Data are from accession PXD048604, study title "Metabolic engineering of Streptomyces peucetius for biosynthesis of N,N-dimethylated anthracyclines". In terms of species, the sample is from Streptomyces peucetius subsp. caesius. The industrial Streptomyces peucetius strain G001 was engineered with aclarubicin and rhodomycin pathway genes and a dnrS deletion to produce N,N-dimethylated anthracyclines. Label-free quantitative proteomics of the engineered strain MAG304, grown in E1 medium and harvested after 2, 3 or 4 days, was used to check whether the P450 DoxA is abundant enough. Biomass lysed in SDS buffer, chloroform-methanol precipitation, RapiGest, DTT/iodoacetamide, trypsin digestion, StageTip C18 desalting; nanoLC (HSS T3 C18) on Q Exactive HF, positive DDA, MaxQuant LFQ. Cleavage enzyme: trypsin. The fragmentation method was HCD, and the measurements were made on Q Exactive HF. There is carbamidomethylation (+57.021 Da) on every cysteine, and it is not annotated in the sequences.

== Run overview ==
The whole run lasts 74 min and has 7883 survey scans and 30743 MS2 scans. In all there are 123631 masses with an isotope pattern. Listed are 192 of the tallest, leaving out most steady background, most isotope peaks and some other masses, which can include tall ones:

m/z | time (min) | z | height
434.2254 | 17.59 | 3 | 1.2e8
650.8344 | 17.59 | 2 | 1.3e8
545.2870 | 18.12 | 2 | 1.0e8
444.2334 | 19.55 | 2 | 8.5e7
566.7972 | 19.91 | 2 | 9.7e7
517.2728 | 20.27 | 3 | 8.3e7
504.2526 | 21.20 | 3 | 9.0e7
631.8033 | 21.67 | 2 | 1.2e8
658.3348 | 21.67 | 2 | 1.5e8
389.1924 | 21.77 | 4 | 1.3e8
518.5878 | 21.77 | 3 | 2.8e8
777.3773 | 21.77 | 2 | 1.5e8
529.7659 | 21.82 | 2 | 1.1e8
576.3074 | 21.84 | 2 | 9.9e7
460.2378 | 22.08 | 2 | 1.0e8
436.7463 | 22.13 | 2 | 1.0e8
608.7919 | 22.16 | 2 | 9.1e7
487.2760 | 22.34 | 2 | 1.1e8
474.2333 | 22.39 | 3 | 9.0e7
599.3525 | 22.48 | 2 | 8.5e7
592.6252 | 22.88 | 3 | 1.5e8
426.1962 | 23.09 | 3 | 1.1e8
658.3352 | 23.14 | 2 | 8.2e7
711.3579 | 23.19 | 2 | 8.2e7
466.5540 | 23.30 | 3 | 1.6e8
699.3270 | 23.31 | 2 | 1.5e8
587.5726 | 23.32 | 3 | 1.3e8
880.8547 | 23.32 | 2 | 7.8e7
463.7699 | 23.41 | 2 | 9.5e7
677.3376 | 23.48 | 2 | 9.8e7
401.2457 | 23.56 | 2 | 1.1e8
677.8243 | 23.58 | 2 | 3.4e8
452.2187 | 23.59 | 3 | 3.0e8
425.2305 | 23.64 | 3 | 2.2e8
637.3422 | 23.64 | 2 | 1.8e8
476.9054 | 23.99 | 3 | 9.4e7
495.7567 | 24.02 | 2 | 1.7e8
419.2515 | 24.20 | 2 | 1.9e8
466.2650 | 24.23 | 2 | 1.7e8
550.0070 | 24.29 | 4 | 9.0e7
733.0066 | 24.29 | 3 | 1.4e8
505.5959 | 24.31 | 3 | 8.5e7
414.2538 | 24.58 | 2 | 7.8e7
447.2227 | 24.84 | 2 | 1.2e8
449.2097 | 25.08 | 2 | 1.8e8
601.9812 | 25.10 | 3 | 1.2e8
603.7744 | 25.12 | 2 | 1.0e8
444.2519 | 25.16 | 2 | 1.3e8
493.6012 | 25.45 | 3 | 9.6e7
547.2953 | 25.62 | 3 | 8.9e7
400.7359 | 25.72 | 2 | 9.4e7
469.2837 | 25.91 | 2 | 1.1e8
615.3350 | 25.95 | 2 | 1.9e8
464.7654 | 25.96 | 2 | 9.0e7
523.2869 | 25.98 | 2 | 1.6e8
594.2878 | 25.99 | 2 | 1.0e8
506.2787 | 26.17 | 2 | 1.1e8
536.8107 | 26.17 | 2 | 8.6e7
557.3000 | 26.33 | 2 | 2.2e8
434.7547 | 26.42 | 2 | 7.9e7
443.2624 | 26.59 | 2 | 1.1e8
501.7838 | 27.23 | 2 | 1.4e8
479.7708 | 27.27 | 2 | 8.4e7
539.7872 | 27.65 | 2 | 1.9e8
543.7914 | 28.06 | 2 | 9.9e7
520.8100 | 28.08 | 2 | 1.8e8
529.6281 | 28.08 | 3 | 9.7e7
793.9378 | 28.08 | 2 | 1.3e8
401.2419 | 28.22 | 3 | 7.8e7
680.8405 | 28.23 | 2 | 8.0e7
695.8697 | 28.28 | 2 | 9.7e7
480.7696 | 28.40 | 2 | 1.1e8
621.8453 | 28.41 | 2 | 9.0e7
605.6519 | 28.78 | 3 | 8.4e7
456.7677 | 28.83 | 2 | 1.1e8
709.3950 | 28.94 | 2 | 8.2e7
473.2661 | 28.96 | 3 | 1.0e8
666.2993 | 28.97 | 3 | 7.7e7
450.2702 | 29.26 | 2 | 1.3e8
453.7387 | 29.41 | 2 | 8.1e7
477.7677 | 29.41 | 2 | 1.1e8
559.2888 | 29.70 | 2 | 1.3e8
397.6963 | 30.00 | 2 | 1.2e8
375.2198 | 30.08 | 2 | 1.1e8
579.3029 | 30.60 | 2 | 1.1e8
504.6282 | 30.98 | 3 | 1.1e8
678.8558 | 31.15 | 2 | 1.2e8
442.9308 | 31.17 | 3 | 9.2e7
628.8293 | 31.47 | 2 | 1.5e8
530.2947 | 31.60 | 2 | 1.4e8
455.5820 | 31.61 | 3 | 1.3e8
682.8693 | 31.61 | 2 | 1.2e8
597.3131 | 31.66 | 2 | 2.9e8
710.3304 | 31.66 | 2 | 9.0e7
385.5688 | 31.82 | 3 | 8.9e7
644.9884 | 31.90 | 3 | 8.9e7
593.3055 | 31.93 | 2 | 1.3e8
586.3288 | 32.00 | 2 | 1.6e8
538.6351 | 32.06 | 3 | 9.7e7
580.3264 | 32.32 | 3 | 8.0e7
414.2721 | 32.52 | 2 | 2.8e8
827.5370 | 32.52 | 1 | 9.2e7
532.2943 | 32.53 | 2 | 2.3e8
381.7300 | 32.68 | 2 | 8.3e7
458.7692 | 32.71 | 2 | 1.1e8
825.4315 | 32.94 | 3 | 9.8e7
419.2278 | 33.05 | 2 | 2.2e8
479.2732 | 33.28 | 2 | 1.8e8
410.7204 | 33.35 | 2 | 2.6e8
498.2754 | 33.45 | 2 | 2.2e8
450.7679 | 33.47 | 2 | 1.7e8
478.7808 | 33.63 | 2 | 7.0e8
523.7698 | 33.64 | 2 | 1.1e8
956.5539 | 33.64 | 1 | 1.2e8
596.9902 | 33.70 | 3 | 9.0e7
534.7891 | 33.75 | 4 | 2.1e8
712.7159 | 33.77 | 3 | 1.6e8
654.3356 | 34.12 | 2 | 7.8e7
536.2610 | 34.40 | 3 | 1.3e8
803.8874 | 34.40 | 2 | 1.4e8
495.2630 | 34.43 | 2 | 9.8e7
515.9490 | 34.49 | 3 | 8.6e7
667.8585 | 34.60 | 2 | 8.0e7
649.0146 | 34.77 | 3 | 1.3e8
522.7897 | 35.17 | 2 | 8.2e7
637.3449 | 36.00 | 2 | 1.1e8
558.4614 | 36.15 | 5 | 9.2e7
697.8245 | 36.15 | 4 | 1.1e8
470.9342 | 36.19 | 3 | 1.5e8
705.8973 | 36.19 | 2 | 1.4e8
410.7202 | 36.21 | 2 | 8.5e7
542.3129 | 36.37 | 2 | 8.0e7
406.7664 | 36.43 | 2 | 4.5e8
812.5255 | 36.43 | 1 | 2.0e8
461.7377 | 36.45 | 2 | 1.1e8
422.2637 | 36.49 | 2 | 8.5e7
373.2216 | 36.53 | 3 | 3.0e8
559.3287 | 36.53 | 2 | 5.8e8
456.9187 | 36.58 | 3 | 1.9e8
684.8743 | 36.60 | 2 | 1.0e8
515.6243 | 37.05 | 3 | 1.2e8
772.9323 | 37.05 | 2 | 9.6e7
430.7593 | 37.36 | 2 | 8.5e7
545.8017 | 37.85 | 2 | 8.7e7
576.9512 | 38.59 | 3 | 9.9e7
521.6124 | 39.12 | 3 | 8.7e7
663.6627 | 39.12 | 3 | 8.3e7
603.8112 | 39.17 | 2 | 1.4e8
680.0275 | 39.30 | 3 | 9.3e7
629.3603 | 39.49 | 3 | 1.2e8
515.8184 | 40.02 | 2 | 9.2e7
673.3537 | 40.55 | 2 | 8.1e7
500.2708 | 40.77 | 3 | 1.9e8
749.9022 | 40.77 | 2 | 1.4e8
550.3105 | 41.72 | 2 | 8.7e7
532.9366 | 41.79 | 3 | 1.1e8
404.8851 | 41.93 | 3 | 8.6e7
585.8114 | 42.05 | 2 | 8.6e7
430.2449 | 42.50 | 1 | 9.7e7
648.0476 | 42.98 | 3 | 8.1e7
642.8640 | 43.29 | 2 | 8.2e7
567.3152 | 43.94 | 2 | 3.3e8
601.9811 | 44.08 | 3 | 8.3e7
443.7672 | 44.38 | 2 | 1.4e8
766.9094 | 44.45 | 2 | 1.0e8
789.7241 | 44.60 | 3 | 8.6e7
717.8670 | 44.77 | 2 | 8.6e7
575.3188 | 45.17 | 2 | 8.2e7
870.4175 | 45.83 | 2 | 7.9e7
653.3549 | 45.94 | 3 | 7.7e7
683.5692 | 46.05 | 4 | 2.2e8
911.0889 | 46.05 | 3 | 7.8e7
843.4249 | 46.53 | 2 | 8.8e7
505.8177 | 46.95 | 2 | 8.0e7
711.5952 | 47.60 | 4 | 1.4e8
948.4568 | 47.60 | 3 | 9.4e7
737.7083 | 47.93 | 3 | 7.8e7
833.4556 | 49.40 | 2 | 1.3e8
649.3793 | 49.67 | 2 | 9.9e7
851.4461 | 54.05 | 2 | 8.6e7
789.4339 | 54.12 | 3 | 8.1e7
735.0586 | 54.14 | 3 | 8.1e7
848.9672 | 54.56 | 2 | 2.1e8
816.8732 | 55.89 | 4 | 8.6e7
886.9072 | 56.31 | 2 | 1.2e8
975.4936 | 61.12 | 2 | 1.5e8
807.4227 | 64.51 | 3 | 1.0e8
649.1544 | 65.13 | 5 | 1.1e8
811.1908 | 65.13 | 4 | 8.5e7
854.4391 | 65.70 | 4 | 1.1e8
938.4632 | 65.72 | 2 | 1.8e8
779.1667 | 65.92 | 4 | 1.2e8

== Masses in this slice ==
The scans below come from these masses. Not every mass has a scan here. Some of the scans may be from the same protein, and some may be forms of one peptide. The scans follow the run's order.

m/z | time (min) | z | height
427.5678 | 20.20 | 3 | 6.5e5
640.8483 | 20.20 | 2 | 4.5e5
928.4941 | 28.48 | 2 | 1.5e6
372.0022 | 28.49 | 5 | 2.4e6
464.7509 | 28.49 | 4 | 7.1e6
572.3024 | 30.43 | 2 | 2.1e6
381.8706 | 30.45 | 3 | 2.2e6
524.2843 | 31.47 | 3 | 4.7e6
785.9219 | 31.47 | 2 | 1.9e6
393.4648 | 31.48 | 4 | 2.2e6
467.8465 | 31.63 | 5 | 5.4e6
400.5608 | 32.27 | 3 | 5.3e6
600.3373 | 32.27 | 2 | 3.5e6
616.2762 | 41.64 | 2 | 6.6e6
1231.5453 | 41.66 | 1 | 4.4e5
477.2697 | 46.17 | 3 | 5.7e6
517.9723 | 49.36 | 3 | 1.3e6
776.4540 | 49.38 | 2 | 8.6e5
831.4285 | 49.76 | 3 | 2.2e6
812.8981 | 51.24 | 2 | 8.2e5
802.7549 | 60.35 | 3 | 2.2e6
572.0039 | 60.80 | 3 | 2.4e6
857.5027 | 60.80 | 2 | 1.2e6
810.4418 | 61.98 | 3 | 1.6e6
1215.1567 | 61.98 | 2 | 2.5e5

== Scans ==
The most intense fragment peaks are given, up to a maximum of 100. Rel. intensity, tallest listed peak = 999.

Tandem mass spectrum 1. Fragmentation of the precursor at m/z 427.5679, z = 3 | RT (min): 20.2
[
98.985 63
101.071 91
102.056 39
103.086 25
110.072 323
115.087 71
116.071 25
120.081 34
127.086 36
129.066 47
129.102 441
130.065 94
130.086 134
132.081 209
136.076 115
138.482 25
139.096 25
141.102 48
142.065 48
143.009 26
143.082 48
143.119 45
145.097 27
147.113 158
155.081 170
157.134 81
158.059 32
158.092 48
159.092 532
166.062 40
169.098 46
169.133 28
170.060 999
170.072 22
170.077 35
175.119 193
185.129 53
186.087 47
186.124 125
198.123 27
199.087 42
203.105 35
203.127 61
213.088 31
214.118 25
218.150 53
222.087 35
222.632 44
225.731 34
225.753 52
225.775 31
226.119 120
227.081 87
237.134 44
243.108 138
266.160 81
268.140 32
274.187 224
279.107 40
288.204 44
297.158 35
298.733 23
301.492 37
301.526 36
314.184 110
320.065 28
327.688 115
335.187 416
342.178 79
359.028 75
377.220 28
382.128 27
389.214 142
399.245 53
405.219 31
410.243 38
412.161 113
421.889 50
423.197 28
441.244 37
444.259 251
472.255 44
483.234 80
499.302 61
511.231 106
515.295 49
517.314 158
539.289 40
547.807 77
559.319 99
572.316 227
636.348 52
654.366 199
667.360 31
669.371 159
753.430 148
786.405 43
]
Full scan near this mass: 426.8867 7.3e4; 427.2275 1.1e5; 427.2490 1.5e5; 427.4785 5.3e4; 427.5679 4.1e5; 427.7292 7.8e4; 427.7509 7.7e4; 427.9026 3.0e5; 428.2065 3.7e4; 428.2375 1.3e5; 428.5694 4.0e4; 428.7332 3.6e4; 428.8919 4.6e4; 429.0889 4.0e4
Ranked matches: {"WGANVVHKGNAK": "firm"}
Fragment ions: imm H at 110.072, y1-H2O+ at 129.102, y1-NH3+ at 130.086, y1+ at 147.113, imm W at 159.092, y2+ at 218.150, int. GAN at 243.108, y3-H2O+ at 314.184, y6++ at 327.688, int. GANV at 342.178, y7++ at 377.220, y4+ at 389.214, b4-NH3+ at 412.161, prec-NH3+++ at 421.889, b5-NH3+ at 511.231, y5+ at 517.314, y11-NH3++ at 539.289, y11++ at 547.807, y6+ at 654.366, y7+ at 753.430

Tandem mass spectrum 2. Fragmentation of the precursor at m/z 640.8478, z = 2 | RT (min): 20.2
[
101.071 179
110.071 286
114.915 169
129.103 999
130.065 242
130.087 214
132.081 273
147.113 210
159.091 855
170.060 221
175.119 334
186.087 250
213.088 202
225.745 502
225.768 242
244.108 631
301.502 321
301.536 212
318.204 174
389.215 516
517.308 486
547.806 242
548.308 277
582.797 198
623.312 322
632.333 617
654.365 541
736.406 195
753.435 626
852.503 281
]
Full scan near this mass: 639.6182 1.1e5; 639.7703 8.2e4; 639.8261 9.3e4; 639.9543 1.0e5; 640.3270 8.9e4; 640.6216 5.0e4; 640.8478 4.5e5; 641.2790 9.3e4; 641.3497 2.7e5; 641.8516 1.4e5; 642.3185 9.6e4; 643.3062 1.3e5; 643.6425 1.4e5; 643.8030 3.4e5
The same neutral mass as scan 1, in a different charge state and at about the same time. The peaks in common include that scan's y1+, y4+, y5+, y6+, y7+ and y11++.
Ranked matches: {"WGANVVHKGNAK": "firm"}
Fragment ions: imm H at 110.071, y1-H2O+ at 129.103, y1-NH3+ at 130.087, y1+ at 147.113, imm W at 159.091, int. AN at 186.087, b2+ at 244.108, y4+ at 389.215, y5+ at 517.308, y11++ at 547.806, y11++ isotope at 548.308, prec-NH3++ at 632.333, y6+ at 654.365, y7-NH3+ at 736.406, y7+ at 753.435, y8+ at 852.503

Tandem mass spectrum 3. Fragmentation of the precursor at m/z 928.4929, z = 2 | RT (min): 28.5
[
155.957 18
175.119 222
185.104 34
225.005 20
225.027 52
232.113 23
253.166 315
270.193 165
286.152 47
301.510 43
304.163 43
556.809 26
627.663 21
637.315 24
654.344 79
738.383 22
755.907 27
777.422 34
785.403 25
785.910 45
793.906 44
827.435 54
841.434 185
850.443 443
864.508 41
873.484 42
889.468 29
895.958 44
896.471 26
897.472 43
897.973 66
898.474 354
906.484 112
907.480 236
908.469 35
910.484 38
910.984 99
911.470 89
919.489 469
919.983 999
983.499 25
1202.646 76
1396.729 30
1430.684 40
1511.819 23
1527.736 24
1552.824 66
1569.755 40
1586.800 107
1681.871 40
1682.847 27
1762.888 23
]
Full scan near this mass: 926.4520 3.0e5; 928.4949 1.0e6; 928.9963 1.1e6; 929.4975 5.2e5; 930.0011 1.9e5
Ranked matches: {"IRPYTLEVTEGHRER": "good"}
Fragment ions: y1+ at 175.119, b2-NH3+ at 253.166, b2+ at 270.193, y2-H2O+ at 286.152, y2+ at 304.163, y5-NH3+ at 637.315, y5+ at 654.344, y13++ at 793.906, b14++ at 841.434, b7+ at 873.484, prec-H2O++ at 919.489, prec-NH3++ at 919.983, y8+ at 983.499, b10+ at 1202.646, b12+ at 1396.729, b13+ at 1552.824, y13-NH3+ at 1569.755, y13+ at 1586.800, b14+ at 1681.871

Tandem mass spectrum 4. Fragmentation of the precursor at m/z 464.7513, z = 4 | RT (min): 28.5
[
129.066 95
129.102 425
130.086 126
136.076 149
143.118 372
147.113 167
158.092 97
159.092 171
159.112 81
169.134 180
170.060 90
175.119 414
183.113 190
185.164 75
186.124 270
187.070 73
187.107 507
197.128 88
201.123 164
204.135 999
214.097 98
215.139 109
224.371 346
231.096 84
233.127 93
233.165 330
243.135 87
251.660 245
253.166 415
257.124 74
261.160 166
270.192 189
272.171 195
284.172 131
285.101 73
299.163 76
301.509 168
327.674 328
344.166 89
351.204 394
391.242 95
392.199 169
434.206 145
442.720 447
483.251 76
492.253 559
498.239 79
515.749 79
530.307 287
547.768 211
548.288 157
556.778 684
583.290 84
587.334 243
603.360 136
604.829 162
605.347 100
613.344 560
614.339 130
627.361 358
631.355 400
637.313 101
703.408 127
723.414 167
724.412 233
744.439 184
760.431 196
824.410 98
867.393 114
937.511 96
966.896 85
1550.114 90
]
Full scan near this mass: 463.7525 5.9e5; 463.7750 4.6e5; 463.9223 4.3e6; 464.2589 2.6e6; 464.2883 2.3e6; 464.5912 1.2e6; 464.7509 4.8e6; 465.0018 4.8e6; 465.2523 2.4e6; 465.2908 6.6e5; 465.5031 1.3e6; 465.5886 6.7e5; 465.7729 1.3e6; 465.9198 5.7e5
Ranked matches: {"IRPYTLEVTEGHRER": "firm"}
Fragment ions: imm Y at 136.076, y1-NH3+ at 158.092, y1+ at 175.119, b2-NH3+ at 253.166, b2+ at 270.192, y4++ at 299.163, y5++ at 327.674, y6++ at 392.199, y7-NH3++ at 434.206, y7++ at 442.720, y8-H2O++ at 483.251, y8++ at 492.253, b4+ at 530.307, y9-H2O++ at 547.768, y9++ at 556.778, a5+ at 603.360, b5-H2O+ at 613.344, b5+ at 631.355, y5-NH3+ at 637.313, b6+ at 744.439

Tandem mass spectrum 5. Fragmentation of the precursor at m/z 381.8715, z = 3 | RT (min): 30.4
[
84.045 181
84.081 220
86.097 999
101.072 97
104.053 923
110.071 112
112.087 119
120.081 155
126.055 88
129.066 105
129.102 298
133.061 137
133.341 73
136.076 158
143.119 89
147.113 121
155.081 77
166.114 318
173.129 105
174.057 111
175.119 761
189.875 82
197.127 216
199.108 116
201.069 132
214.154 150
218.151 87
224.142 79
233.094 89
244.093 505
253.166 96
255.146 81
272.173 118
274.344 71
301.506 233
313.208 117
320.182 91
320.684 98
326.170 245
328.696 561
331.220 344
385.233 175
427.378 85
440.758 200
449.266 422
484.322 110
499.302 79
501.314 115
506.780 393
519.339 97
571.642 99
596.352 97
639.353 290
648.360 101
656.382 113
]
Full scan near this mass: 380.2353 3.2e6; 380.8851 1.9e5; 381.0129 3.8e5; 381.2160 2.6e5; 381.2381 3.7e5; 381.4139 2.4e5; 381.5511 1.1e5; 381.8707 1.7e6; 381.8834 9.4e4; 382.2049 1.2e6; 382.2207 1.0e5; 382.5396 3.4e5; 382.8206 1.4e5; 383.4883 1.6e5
Ranked matches: {"MDQLPLDRR": "firm"}
Fragment ions: imm Q-NH3 at 84.045, imm L/I at 86.097, imm Q at 101.072, imm M at 104.053, imm R-NH3 at 112.087, y2++ at 166.114, y1+ at 175.119, int. DQ at 244.093, y2-H2O+ at 313.208, y5-NH3++ at 320.182, int. PLD at 326.170, y5++ at 328.696, y2+ at 331.220, y6++ at 385.233, y7-NH3++ at 440.758, y7++ at 449.266, y8++ at 506.780, y5-NH3+ at 639.353, y5+ at 656.382

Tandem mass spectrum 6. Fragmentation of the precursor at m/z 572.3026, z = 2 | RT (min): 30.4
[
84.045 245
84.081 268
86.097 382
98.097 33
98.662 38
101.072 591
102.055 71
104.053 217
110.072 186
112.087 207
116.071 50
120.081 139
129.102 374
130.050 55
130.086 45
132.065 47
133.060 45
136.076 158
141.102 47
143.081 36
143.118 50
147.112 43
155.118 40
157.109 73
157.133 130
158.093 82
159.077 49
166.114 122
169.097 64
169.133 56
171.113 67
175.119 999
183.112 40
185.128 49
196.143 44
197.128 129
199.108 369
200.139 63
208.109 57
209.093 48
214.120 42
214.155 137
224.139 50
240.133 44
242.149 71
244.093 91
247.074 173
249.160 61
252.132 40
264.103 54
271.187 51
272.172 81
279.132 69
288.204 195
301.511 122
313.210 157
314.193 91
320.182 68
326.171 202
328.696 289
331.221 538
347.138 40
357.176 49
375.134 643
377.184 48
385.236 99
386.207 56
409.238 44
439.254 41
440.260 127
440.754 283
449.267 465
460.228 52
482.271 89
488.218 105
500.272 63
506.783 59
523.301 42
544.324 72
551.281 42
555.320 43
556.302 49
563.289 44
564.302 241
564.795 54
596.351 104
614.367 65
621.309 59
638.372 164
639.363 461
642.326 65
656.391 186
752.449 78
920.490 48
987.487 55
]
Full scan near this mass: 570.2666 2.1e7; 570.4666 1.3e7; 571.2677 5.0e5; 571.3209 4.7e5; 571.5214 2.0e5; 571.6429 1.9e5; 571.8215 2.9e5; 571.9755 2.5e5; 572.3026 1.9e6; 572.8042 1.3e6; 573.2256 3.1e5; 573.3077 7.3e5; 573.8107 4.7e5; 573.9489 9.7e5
The same neutral mass as scan 5, at another charge and at about the same time. The peaks in common include that scan's y1+, y2+, y5+, y5++, y6++, y7++ and y8++.
Ranked matches: {"MDQLPLDRR": "firm"}
Fragment ions: imm Q-NH3 at 84.045, imm L/I at 86.097, imm Q at 101.072, imm M at 104.053, imm R-NH3 at 112.087, y1-H2O+ at 157.109, y1-NH3+ at 158.093, y1+ at 175.119, int. QL-CO at 214.155, int. QL at 242.149, int. DQ at 244.093, b2+ at 247.074, y2-H2O+ at 313.210, y2-NH3+ at 314.193, y5-NH3++ at 320.182, int. PLD at 326.171, y5++ at 328.696, y2+ at 331.221, a3+ at 347.138, int. DQL at 357.176, b3+ at 375.134, y6++ at 385.236, int. LPLD at 439.254, y7-H2O++ at 440.260, y7-NH3++ at 440.754, y7++ at 449.267, int. PLDR at 482.271, b4+ at 488.218, y8++ at 506.783, y5-H2O+ at 638.372, y5-NH3+ at 639.363, y5+ at 656.391, y6-NH3+ at 752.449

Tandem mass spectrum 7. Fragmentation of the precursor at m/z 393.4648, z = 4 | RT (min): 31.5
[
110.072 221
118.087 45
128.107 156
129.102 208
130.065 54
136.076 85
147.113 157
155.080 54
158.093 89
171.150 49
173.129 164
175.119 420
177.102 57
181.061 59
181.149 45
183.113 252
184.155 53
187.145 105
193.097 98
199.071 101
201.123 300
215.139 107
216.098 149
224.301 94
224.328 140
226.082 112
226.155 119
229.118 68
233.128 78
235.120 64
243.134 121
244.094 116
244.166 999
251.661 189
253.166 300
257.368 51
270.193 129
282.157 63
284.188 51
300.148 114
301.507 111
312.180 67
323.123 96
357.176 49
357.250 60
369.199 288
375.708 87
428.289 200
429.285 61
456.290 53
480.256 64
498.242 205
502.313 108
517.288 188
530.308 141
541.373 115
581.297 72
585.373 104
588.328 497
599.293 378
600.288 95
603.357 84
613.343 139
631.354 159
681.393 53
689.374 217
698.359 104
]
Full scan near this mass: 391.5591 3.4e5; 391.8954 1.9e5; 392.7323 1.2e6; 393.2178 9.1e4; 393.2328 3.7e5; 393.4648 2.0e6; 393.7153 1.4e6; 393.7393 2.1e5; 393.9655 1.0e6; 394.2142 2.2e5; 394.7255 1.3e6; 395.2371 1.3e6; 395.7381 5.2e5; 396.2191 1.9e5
Relative to scan 3, this peptide measures about 285.14 Da lighter. The peaks in common include scan 3's b2+ and y1+. Moved by the same mass: that scan's y5+ to 369.199 (y3+ here), y8+ to 698.359 (y6+ here).
Ranked matches: {"IRPYTLEVTEGHR": "firm"}
Fragment ions: imm H at 110.072, imm Y at 136.076, y1-NH3+ at 158.093, y1+ at 175.119, b2-NH3+ at 253.166, b2+ at 270.193, y5++ at 300.148, y2+ at 312.180, y3+ at 369.199, y4+ at 498.242, a4+ at 502.313, b4+ at 530.308, y5+ at 599.293, b5-H2O+ at 613.343, b5+ at 631.354, y6+ at 698.359

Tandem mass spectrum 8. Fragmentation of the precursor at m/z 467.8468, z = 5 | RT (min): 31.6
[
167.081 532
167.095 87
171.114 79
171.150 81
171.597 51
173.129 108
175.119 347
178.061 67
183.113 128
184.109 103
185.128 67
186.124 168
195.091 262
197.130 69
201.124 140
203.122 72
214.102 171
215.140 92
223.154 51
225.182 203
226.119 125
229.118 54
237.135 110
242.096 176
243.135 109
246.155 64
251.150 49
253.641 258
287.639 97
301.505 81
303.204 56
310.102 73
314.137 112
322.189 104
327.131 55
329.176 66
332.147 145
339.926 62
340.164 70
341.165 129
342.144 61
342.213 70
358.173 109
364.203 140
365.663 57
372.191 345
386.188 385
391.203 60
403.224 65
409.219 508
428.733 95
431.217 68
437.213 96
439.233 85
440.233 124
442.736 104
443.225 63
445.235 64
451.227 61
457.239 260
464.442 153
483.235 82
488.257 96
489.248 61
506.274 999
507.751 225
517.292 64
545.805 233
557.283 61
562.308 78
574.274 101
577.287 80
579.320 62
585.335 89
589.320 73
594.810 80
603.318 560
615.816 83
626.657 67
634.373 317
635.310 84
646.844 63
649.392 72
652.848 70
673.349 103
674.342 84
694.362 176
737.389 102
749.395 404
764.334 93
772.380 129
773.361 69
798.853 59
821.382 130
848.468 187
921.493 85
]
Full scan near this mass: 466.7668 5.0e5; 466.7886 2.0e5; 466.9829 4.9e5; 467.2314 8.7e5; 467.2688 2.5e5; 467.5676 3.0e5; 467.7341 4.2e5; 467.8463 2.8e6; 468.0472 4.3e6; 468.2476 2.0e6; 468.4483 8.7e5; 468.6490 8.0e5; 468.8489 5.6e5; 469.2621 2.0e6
Ranked matches: no reliable match

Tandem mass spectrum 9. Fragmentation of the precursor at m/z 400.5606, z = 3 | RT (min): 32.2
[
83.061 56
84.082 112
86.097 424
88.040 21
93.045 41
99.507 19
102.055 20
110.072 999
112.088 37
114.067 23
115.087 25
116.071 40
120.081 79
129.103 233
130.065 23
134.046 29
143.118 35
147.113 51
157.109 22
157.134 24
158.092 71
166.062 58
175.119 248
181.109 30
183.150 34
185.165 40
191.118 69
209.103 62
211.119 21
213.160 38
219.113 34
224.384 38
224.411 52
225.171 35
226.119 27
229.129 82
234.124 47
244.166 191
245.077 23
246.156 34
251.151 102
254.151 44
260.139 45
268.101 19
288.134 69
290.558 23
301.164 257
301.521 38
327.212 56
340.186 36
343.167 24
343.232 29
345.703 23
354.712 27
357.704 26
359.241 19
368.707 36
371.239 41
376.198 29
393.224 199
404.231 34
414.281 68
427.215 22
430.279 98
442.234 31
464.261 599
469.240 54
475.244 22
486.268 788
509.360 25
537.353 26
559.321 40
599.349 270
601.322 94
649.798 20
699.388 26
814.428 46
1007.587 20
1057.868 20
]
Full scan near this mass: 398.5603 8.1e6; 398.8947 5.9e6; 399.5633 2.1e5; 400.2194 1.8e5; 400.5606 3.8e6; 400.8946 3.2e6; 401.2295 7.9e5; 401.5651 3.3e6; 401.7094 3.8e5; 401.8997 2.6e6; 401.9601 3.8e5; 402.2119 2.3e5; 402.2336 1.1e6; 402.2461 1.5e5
Ranked matches: {"RLTDLHAFAR": "firm"}
Fragment ions: imm L/I at 86.097, imm D at 88.040, imm H at 110.072, imm R-NH3 at 112.088, imm F at 120.081, y1-H2O+ at 157.109, y1-NH3+ at 158.092, y1+ at 175.119, int. HA-CO at 181.109, int. AF-CO at 191.118, int. HA at 209.103, int. AF at 219.113, y2-NH3+ at 229.129, y2+ at 246.156, int. LH at 251.151, y5++ at 301.164, y6++ at 357.704, b6++ at 368.707, b3+ at 371.239, y3-NH3+ at 376.198, y3+ at 393.224, b7++ at 404.231, y4+ at 464.261, b4-NH3+ at 469.240, b4+ at 486.268, b5+ at 599.349, y5+ at 601.322

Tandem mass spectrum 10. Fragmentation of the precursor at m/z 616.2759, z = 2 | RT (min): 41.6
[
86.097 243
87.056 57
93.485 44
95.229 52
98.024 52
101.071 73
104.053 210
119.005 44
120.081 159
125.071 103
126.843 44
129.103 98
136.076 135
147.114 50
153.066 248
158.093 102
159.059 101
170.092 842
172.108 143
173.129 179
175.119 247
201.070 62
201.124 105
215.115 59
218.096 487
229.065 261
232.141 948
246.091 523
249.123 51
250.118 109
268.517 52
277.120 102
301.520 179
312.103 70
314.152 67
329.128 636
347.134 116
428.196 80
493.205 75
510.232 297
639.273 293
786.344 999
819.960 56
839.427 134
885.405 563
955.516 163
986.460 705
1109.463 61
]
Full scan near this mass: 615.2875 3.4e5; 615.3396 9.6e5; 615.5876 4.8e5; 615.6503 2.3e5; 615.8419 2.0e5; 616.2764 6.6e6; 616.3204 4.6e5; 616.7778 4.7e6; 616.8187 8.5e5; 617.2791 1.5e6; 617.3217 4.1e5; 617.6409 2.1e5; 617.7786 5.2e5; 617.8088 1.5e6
Ranked matches: {"NMTVFEYDGR": "firm"}
Fragment ions: a1+ at 87.056, imm M at 104.053, imm F at 120.081, imm Y at 136.076, y1-NH3+ at 158.093, int. TV-CO at 173.129, y1+ at 175.119, int. TV at 201.124, y2-NH3+ at 215.115, a2+ at 218.096, b2-NH3+ at 229.065, y2+ at 232.141, b2+ at 246.091, int. FE-CO at 249.123, int. FE at 277.120, b3-H2O+ at 329.128, b4-H2O+ at 428.196, y4-NH3+ at 493.205, y4+ at 510.232, y5+ at 639.273, y6+ at 786.344, y7+ at 885.405, y8+ at 986.460

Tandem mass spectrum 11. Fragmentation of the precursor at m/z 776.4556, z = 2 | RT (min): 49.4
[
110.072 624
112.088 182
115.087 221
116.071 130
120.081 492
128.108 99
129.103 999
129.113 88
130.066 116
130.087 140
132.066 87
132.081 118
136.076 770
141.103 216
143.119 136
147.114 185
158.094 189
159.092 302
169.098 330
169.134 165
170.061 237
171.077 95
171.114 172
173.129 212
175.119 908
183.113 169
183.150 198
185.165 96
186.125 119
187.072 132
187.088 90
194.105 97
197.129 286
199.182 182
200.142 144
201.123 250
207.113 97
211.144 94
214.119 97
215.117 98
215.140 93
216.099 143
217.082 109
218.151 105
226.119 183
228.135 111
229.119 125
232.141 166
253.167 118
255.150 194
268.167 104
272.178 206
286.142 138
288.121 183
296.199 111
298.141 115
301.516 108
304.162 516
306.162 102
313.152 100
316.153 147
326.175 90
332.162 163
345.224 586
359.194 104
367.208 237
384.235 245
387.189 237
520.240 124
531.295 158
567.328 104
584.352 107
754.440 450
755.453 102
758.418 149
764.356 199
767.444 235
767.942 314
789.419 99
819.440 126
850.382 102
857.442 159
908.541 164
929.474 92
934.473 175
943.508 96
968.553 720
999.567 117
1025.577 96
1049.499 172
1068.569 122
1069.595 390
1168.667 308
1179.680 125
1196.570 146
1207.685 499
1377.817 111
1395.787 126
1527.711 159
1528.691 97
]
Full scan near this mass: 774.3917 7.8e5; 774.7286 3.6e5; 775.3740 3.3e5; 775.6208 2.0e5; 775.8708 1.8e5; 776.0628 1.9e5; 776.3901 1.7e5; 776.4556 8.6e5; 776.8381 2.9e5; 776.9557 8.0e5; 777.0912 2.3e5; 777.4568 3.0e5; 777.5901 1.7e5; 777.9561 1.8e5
Ranked matches: {"GGLRVTPLGGLGEIGR": "firm"}
Fragment ions: imm R-NH3 at 112.088, imm R at 129.113, y1-NH3+ at 158.094, y1+ at 175.119, a3+ at 200.142, y2-NH3+ at 215.117, b3+ at 228.135, y2+ at 232.141, int. PLG at 268.167, y3+ at 345.224, b4-NH3+ at 367.208, b4+ at 384.235, y5+ at 531.295, b6-NH3+ at 567.328, b6+ at 584.352, y8+ at 758.418, prec-H2O++ at 767.444, prec-NH3++ at 767.942, b10+ at 908.541, y10+ at 968.553, y11+ at 1069.595, y12+ at 1168.667, a13+ at 1179.680, b13+ at 1207.685

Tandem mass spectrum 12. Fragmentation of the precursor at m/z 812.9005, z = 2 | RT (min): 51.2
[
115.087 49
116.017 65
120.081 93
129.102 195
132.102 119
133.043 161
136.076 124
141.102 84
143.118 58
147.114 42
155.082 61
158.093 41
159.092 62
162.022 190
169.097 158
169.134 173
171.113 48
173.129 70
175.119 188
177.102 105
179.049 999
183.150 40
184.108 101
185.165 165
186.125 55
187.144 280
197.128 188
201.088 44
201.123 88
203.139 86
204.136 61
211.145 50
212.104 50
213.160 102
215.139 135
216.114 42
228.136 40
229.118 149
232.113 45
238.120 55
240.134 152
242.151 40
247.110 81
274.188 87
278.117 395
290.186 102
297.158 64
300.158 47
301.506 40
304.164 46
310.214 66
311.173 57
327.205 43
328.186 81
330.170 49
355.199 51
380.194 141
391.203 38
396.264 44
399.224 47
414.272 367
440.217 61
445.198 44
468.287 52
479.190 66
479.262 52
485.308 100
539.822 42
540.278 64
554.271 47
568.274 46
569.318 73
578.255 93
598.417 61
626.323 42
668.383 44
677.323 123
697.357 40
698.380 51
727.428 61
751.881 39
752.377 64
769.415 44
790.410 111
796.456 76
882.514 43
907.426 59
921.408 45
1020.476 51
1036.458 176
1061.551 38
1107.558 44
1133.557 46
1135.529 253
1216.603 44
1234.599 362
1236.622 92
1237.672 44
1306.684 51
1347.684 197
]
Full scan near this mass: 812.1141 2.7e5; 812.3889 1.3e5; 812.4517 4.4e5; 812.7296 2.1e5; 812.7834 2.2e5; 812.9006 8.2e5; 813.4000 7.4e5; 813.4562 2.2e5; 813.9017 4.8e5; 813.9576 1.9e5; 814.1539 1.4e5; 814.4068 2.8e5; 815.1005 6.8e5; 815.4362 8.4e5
Ranked matches: {"TLDDLPDHEVVLVC": "firm"}
Fragment ions: imm C(cam) at 133.043, y1+ at 179.049, a2+ at 187.144, b2-H2O+ at 197.128, b2+ at 215.139, y2+ at 278.117, int. EVV at 328.186, b3+ at 330.170, y3+ at 391.203, b4+ at 445.198, int. PDHE at 479.190, b10++ at 568.274, int. PDHEV at 578.255, int. PDHEVV at 677.323, b8+ at 907.426, b9+ at 1036.458, b10+ at 1135.529, b11-H2O+ at 1216.603, b11+ at 1234.599, b12+ at 1347.684

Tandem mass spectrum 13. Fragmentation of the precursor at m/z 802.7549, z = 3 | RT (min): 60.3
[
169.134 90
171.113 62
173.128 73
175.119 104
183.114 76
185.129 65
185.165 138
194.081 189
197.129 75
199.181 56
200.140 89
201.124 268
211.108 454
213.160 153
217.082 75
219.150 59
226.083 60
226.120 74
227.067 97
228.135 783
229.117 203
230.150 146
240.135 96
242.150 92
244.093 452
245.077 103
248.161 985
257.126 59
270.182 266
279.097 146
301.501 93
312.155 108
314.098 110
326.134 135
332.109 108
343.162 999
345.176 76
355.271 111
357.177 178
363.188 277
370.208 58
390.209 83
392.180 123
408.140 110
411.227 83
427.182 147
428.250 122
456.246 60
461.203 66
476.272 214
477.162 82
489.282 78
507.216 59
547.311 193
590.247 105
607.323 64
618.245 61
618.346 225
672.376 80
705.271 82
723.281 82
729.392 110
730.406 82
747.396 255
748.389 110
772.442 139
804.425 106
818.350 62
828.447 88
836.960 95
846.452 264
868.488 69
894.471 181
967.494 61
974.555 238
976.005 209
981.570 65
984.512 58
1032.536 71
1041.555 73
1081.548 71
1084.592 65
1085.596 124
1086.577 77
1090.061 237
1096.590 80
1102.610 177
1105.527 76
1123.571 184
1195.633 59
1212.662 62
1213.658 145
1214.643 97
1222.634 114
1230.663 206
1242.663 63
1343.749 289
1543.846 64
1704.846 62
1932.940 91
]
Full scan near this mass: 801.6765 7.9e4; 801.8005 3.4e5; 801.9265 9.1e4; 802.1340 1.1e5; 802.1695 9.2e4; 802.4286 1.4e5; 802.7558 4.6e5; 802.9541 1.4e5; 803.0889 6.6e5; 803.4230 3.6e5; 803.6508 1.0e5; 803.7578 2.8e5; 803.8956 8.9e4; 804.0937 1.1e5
Ranked matches: {"VQDLYDESILQQKVEAALDTK": "firm"}
Fragment ions: int. SI-CO at 173.128, int. SI-H2O at 183.114, int. AL at 185.129, a2+ at 200.140, int. SI at 201.124, b2-NH3+ at 211.108, int. ES at 217.082, int. DE-H2O at 227.067, b2+ at 228.135, int. DL at 229.117, y2-H2O+ at 230.150, int. LQ at 242.150, int. QD at 244.093, int. DE at 245.077, y2+ at 248.161, int. QQ at 257.126, int. YD at 279.097, int. DES-H2O at 314.098, b3-NH3+ at 326.134, int. DES at 332.109, b3+ at 343.162, y3-H2O+ at 345.176, int. QDL at 357.177, y3+ at 363.188, int. LQQ at 370.208, int. DLY at 392.180, int. YDE at 408.140, a4+ at 428.250, b4+ at 456.246, y4+ at 476.272, y5+ at 547.311, y11-NH3++ at 607.323, y6+ at 618.346, y12++ at 672.376, y7+ at 747.396, y14++ at 772.442, y8-H2O+ at 828.447, y15++ at 836.960, y8+ at 846.452, y16++ at 894.471, y17-NH3++ at 967.494, y9+ at 974.555, y17++ at 976.005, y19-NH3++ at 1081.548, y10-H2O+ at 1084.592, y19++ at 1090.061, y10+ at 1102.610, y11-H2O+ at 1212.662, y11+ at 1230.663, y12+ at 1343.749

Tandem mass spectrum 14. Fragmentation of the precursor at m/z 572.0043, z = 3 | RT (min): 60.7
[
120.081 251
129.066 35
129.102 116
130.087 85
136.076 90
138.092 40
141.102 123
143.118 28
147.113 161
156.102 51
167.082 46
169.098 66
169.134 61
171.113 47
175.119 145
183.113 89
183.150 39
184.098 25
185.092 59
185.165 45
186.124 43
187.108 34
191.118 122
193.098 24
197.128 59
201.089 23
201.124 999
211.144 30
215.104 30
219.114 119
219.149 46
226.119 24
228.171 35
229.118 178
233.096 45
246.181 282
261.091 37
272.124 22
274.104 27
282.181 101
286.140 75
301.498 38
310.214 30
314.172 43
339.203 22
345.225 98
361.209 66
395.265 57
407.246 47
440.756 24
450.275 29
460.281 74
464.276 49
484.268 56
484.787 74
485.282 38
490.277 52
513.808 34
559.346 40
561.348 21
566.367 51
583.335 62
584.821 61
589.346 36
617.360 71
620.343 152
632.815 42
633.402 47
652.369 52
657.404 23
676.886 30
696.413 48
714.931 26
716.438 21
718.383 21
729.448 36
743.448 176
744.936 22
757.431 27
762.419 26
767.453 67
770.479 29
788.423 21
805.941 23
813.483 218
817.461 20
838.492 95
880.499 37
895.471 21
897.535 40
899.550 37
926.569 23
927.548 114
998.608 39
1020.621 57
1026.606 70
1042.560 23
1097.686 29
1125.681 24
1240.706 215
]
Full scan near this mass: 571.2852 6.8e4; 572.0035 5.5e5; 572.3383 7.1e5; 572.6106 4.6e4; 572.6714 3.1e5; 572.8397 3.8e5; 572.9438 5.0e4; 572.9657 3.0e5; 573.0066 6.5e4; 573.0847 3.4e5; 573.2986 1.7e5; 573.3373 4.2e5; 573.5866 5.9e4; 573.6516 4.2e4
Ranked matches: {"DLGYLRVPAGLVVDVK": "firm"}
Fragment ions: y1-H2O+ at 129.102, y1-NH3+ at 130.087, imm Y at 136.076, y1+ at 147.113, a2+ at 201.124, int. PAG at 226.119, y2-H2O+ at 228.171, b2+ at 229.118, y2+ at 246.181, b3+ at 286.140, int. VVD at 314.172, int. PAGL at 339.203, y3+ at 361.209, y9-NH3++ at 440.756, y4+ at 460.281, b9-H2O++ at 484.268, int. GYLR at 490.277, y5+ at 559.346, y12++ at 633.402, y13++ at 714.931, b6+ at 718.383, y7+ at 729.448, y14++ at 743.448, b7+ at 817.461, y9-NH3+ at 880.499, y9+ at 897.535, b10+ at 1042.560

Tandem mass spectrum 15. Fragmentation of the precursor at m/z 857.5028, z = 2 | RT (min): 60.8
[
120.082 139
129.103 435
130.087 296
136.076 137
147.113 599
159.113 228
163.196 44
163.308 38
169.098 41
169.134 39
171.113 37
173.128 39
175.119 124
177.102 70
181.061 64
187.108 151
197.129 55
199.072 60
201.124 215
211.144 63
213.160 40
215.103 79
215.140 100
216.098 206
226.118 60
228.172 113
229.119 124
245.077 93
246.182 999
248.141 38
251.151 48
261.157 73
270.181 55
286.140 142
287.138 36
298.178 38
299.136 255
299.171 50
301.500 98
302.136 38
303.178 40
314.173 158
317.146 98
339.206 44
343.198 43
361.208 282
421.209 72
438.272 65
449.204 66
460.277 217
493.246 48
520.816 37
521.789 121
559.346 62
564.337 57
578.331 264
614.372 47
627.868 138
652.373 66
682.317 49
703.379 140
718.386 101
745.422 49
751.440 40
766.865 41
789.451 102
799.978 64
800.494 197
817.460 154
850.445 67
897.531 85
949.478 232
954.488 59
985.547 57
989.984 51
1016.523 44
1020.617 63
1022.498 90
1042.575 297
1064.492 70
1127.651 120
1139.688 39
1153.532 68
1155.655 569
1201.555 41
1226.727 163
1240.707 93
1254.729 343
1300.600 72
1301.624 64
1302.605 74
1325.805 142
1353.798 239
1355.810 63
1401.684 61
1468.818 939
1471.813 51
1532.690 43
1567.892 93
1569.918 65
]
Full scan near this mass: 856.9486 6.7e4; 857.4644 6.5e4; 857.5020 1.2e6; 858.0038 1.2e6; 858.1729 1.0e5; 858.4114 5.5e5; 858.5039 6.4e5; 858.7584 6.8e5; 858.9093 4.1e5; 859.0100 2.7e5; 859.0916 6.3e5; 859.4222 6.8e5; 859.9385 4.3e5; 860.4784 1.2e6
The same neutral mass as scan 14, in a different charge state and at about the same time. Recurring here: scan 14's b6+, b7+, b10+, y1+, y2+, y3+, y4+ and y5+.
Ranked matches: {"DLGYLRVPAGLVVDVK": "firm"}
Fragment ions: y1-H2O+ at 129.103, y1-NH3+ at 130.087, imm Y at 136.076, y1+ at 147.113, int. PA at 169.098, int. VP-CO at 169.134, int. LG at 171.113, int. VD-CO at 187.108, int. VP at 197.129, a2+ at 201.124, int. LV at 213.160, int. VD at 215.103, int. PAG at 226.118, y2-H2O+ at 228.172, b2+ at 229.119, y2+ at 246.182, int. GLV at 270.181, b3+ at 286.140, int. VVD at 314.173, int. PAGL at 339.206, y3-H2O+ at 343.198, y3+ at 361.208, a4+ at 421.209, int. PAGLV at 438.272, b4+ at 449.204, y4+ at 460.277, b10++ at 521.789, y5+ at 559.346, b11++ at 578.331, b12++ at 627.868, b6+ at 718.386, y8+ at 800.494, b7+ at 817.460, b9+ at 985.547, b10+ at 1042.575, b11+ at 1155.655, a12+ at 1226.727, b12+ at 1254.729, a13+ at 1325.805, b13+ at 1353.798, b14+ at 1468.818, b15+ at 1567.892

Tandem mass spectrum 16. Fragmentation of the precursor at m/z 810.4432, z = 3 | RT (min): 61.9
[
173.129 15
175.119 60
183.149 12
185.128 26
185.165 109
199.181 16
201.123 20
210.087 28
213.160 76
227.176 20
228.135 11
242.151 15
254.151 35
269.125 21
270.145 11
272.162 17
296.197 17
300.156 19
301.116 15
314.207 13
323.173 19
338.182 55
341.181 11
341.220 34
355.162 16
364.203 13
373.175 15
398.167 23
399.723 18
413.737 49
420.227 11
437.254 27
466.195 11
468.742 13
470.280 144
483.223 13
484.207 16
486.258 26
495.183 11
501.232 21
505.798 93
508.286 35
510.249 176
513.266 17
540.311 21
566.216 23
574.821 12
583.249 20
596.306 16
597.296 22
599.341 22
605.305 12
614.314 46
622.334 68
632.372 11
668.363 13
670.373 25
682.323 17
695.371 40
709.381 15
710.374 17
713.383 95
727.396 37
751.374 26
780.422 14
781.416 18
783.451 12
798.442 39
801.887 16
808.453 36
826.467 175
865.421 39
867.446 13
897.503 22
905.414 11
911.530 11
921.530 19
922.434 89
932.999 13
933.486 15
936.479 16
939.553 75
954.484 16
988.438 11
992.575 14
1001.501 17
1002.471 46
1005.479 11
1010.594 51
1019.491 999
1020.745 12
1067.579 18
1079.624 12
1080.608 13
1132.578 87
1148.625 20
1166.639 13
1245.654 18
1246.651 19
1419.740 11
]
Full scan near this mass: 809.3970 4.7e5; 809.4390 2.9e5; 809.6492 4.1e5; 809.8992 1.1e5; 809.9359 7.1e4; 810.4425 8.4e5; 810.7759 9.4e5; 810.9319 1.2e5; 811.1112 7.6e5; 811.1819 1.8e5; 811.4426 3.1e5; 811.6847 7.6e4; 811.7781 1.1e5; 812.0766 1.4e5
Ranked matches: {"IVQGDTVILASSLIPGNENAVYR": "firm"}
Fragment ions: int. TV-CO at 173.129, y1+ at 175.119, int. LA at 185.128, a2+ at 185.165, int. IL-CO at 199.181, int. TV at 201.123, b2+ at 213.160, int. IL at 227.176, int. VQ at 228.135, int. LAS-H2O at 254.151, int. PGN at 269.125, int. LAS at 272.162, int. TVI-H2O at 296.197, int. QGD at 301.116, int. TVI at 314.207, y2+ at 338.182, b3+ at 341.220, int. GDTV at 373.175, int. PGNE at 398.167, y3-NH3+ at 420.227, y3+ at 437.254, y4+ at 508.286, y9++ at 510.249, b5+ at 513.266, int. PGNENA at 583.249, b6-H2O+ at 596.306, b6-NH3+ at 597.296, y5-NH3+ at 605.305, b6+ at 614.314, y5+ at 622.334, b7-H2O+ at 695.371, y13++ at 710.374, b7+ at 713.383, y6+ at 751.374, b8-H2O+ at 808.453, b8+ at 826.467, y7+ at 865.421, y8-NH3+ at 905.414, b9-H2O+ at 921.530, y8+ at 922.434, b9+ at 939.553, b10-H2O+ at 992.575, y9-NH3+ at 1002.471, b10+ at 1010.594, y9+ at 1019.491, b11-H2O+ at 1079.624, y10+ at 1132.578, b12-H2O+ at 1166.639, y11+ at 1245.654, y11+ isotope at 1246.651, y13+ at 1419.740

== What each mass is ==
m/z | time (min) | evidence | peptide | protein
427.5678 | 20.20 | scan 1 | WGANVVHKGNAK | rnj
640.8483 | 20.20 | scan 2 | WGANVVHKGNAK | rnj
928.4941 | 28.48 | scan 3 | IRPYTLEVTEGHRER | rnj
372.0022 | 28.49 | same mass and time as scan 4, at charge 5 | IRPYTLEVTEGHRER | rnj
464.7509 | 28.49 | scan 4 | IRPYTLEVTEGHRER | rnj
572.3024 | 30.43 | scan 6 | MDQLPLDRR | rnj
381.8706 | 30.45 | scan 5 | MDQLPLDRR | rnj
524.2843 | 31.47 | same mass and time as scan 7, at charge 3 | IRPYTLEVTEGHR | rnj
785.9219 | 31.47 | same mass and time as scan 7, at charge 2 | IRPYTLEVTEGHR | rnj
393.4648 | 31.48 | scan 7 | IRPYTLEVTEGHR | rnj
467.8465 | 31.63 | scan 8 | unknown | -
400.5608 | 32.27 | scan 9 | RLTDLHAFAR | rnj
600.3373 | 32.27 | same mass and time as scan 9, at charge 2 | RLTDLHAFAR | rnj
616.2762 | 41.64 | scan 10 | NMTVFEYDGR | rnj
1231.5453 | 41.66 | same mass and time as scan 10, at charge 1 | NMTVFEYDGR | rnj
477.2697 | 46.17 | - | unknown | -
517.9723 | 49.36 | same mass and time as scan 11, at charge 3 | GGLRVTPLGGLGEIGR | rnj
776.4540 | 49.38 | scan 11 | GGLRVTPLGGLGEIGR | rnj
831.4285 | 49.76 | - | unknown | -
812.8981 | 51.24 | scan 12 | TLDDLPDHEVVLVC | rnj
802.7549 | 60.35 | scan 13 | VQDLYDESILQQKVEAALDTK | -
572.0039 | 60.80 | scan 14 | DLGYLRVPAGLVVDVK | rnj
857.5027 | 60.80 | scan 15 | DLGYLRVPAGLVVDVK | rnj
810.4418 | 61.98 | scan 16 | IVQGDTVILASSLIPGNENAVYR | rnj
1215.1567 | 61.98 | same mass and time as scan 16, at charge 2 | IVQGDTVILASSLIPGNENAVYR | rnj

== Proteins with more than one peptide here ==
- Scans 1, 2, 3, 4, 5, 6, 7, 9, 10, 11, 12, 14, 15 and 16: 10 peptides of Ribonuclease J (rnj, A0ABY6IG02). These scans cover residues 17-42, 124-138, 176-193, 278-307, 330-352 and 360-371 of its 561 residues.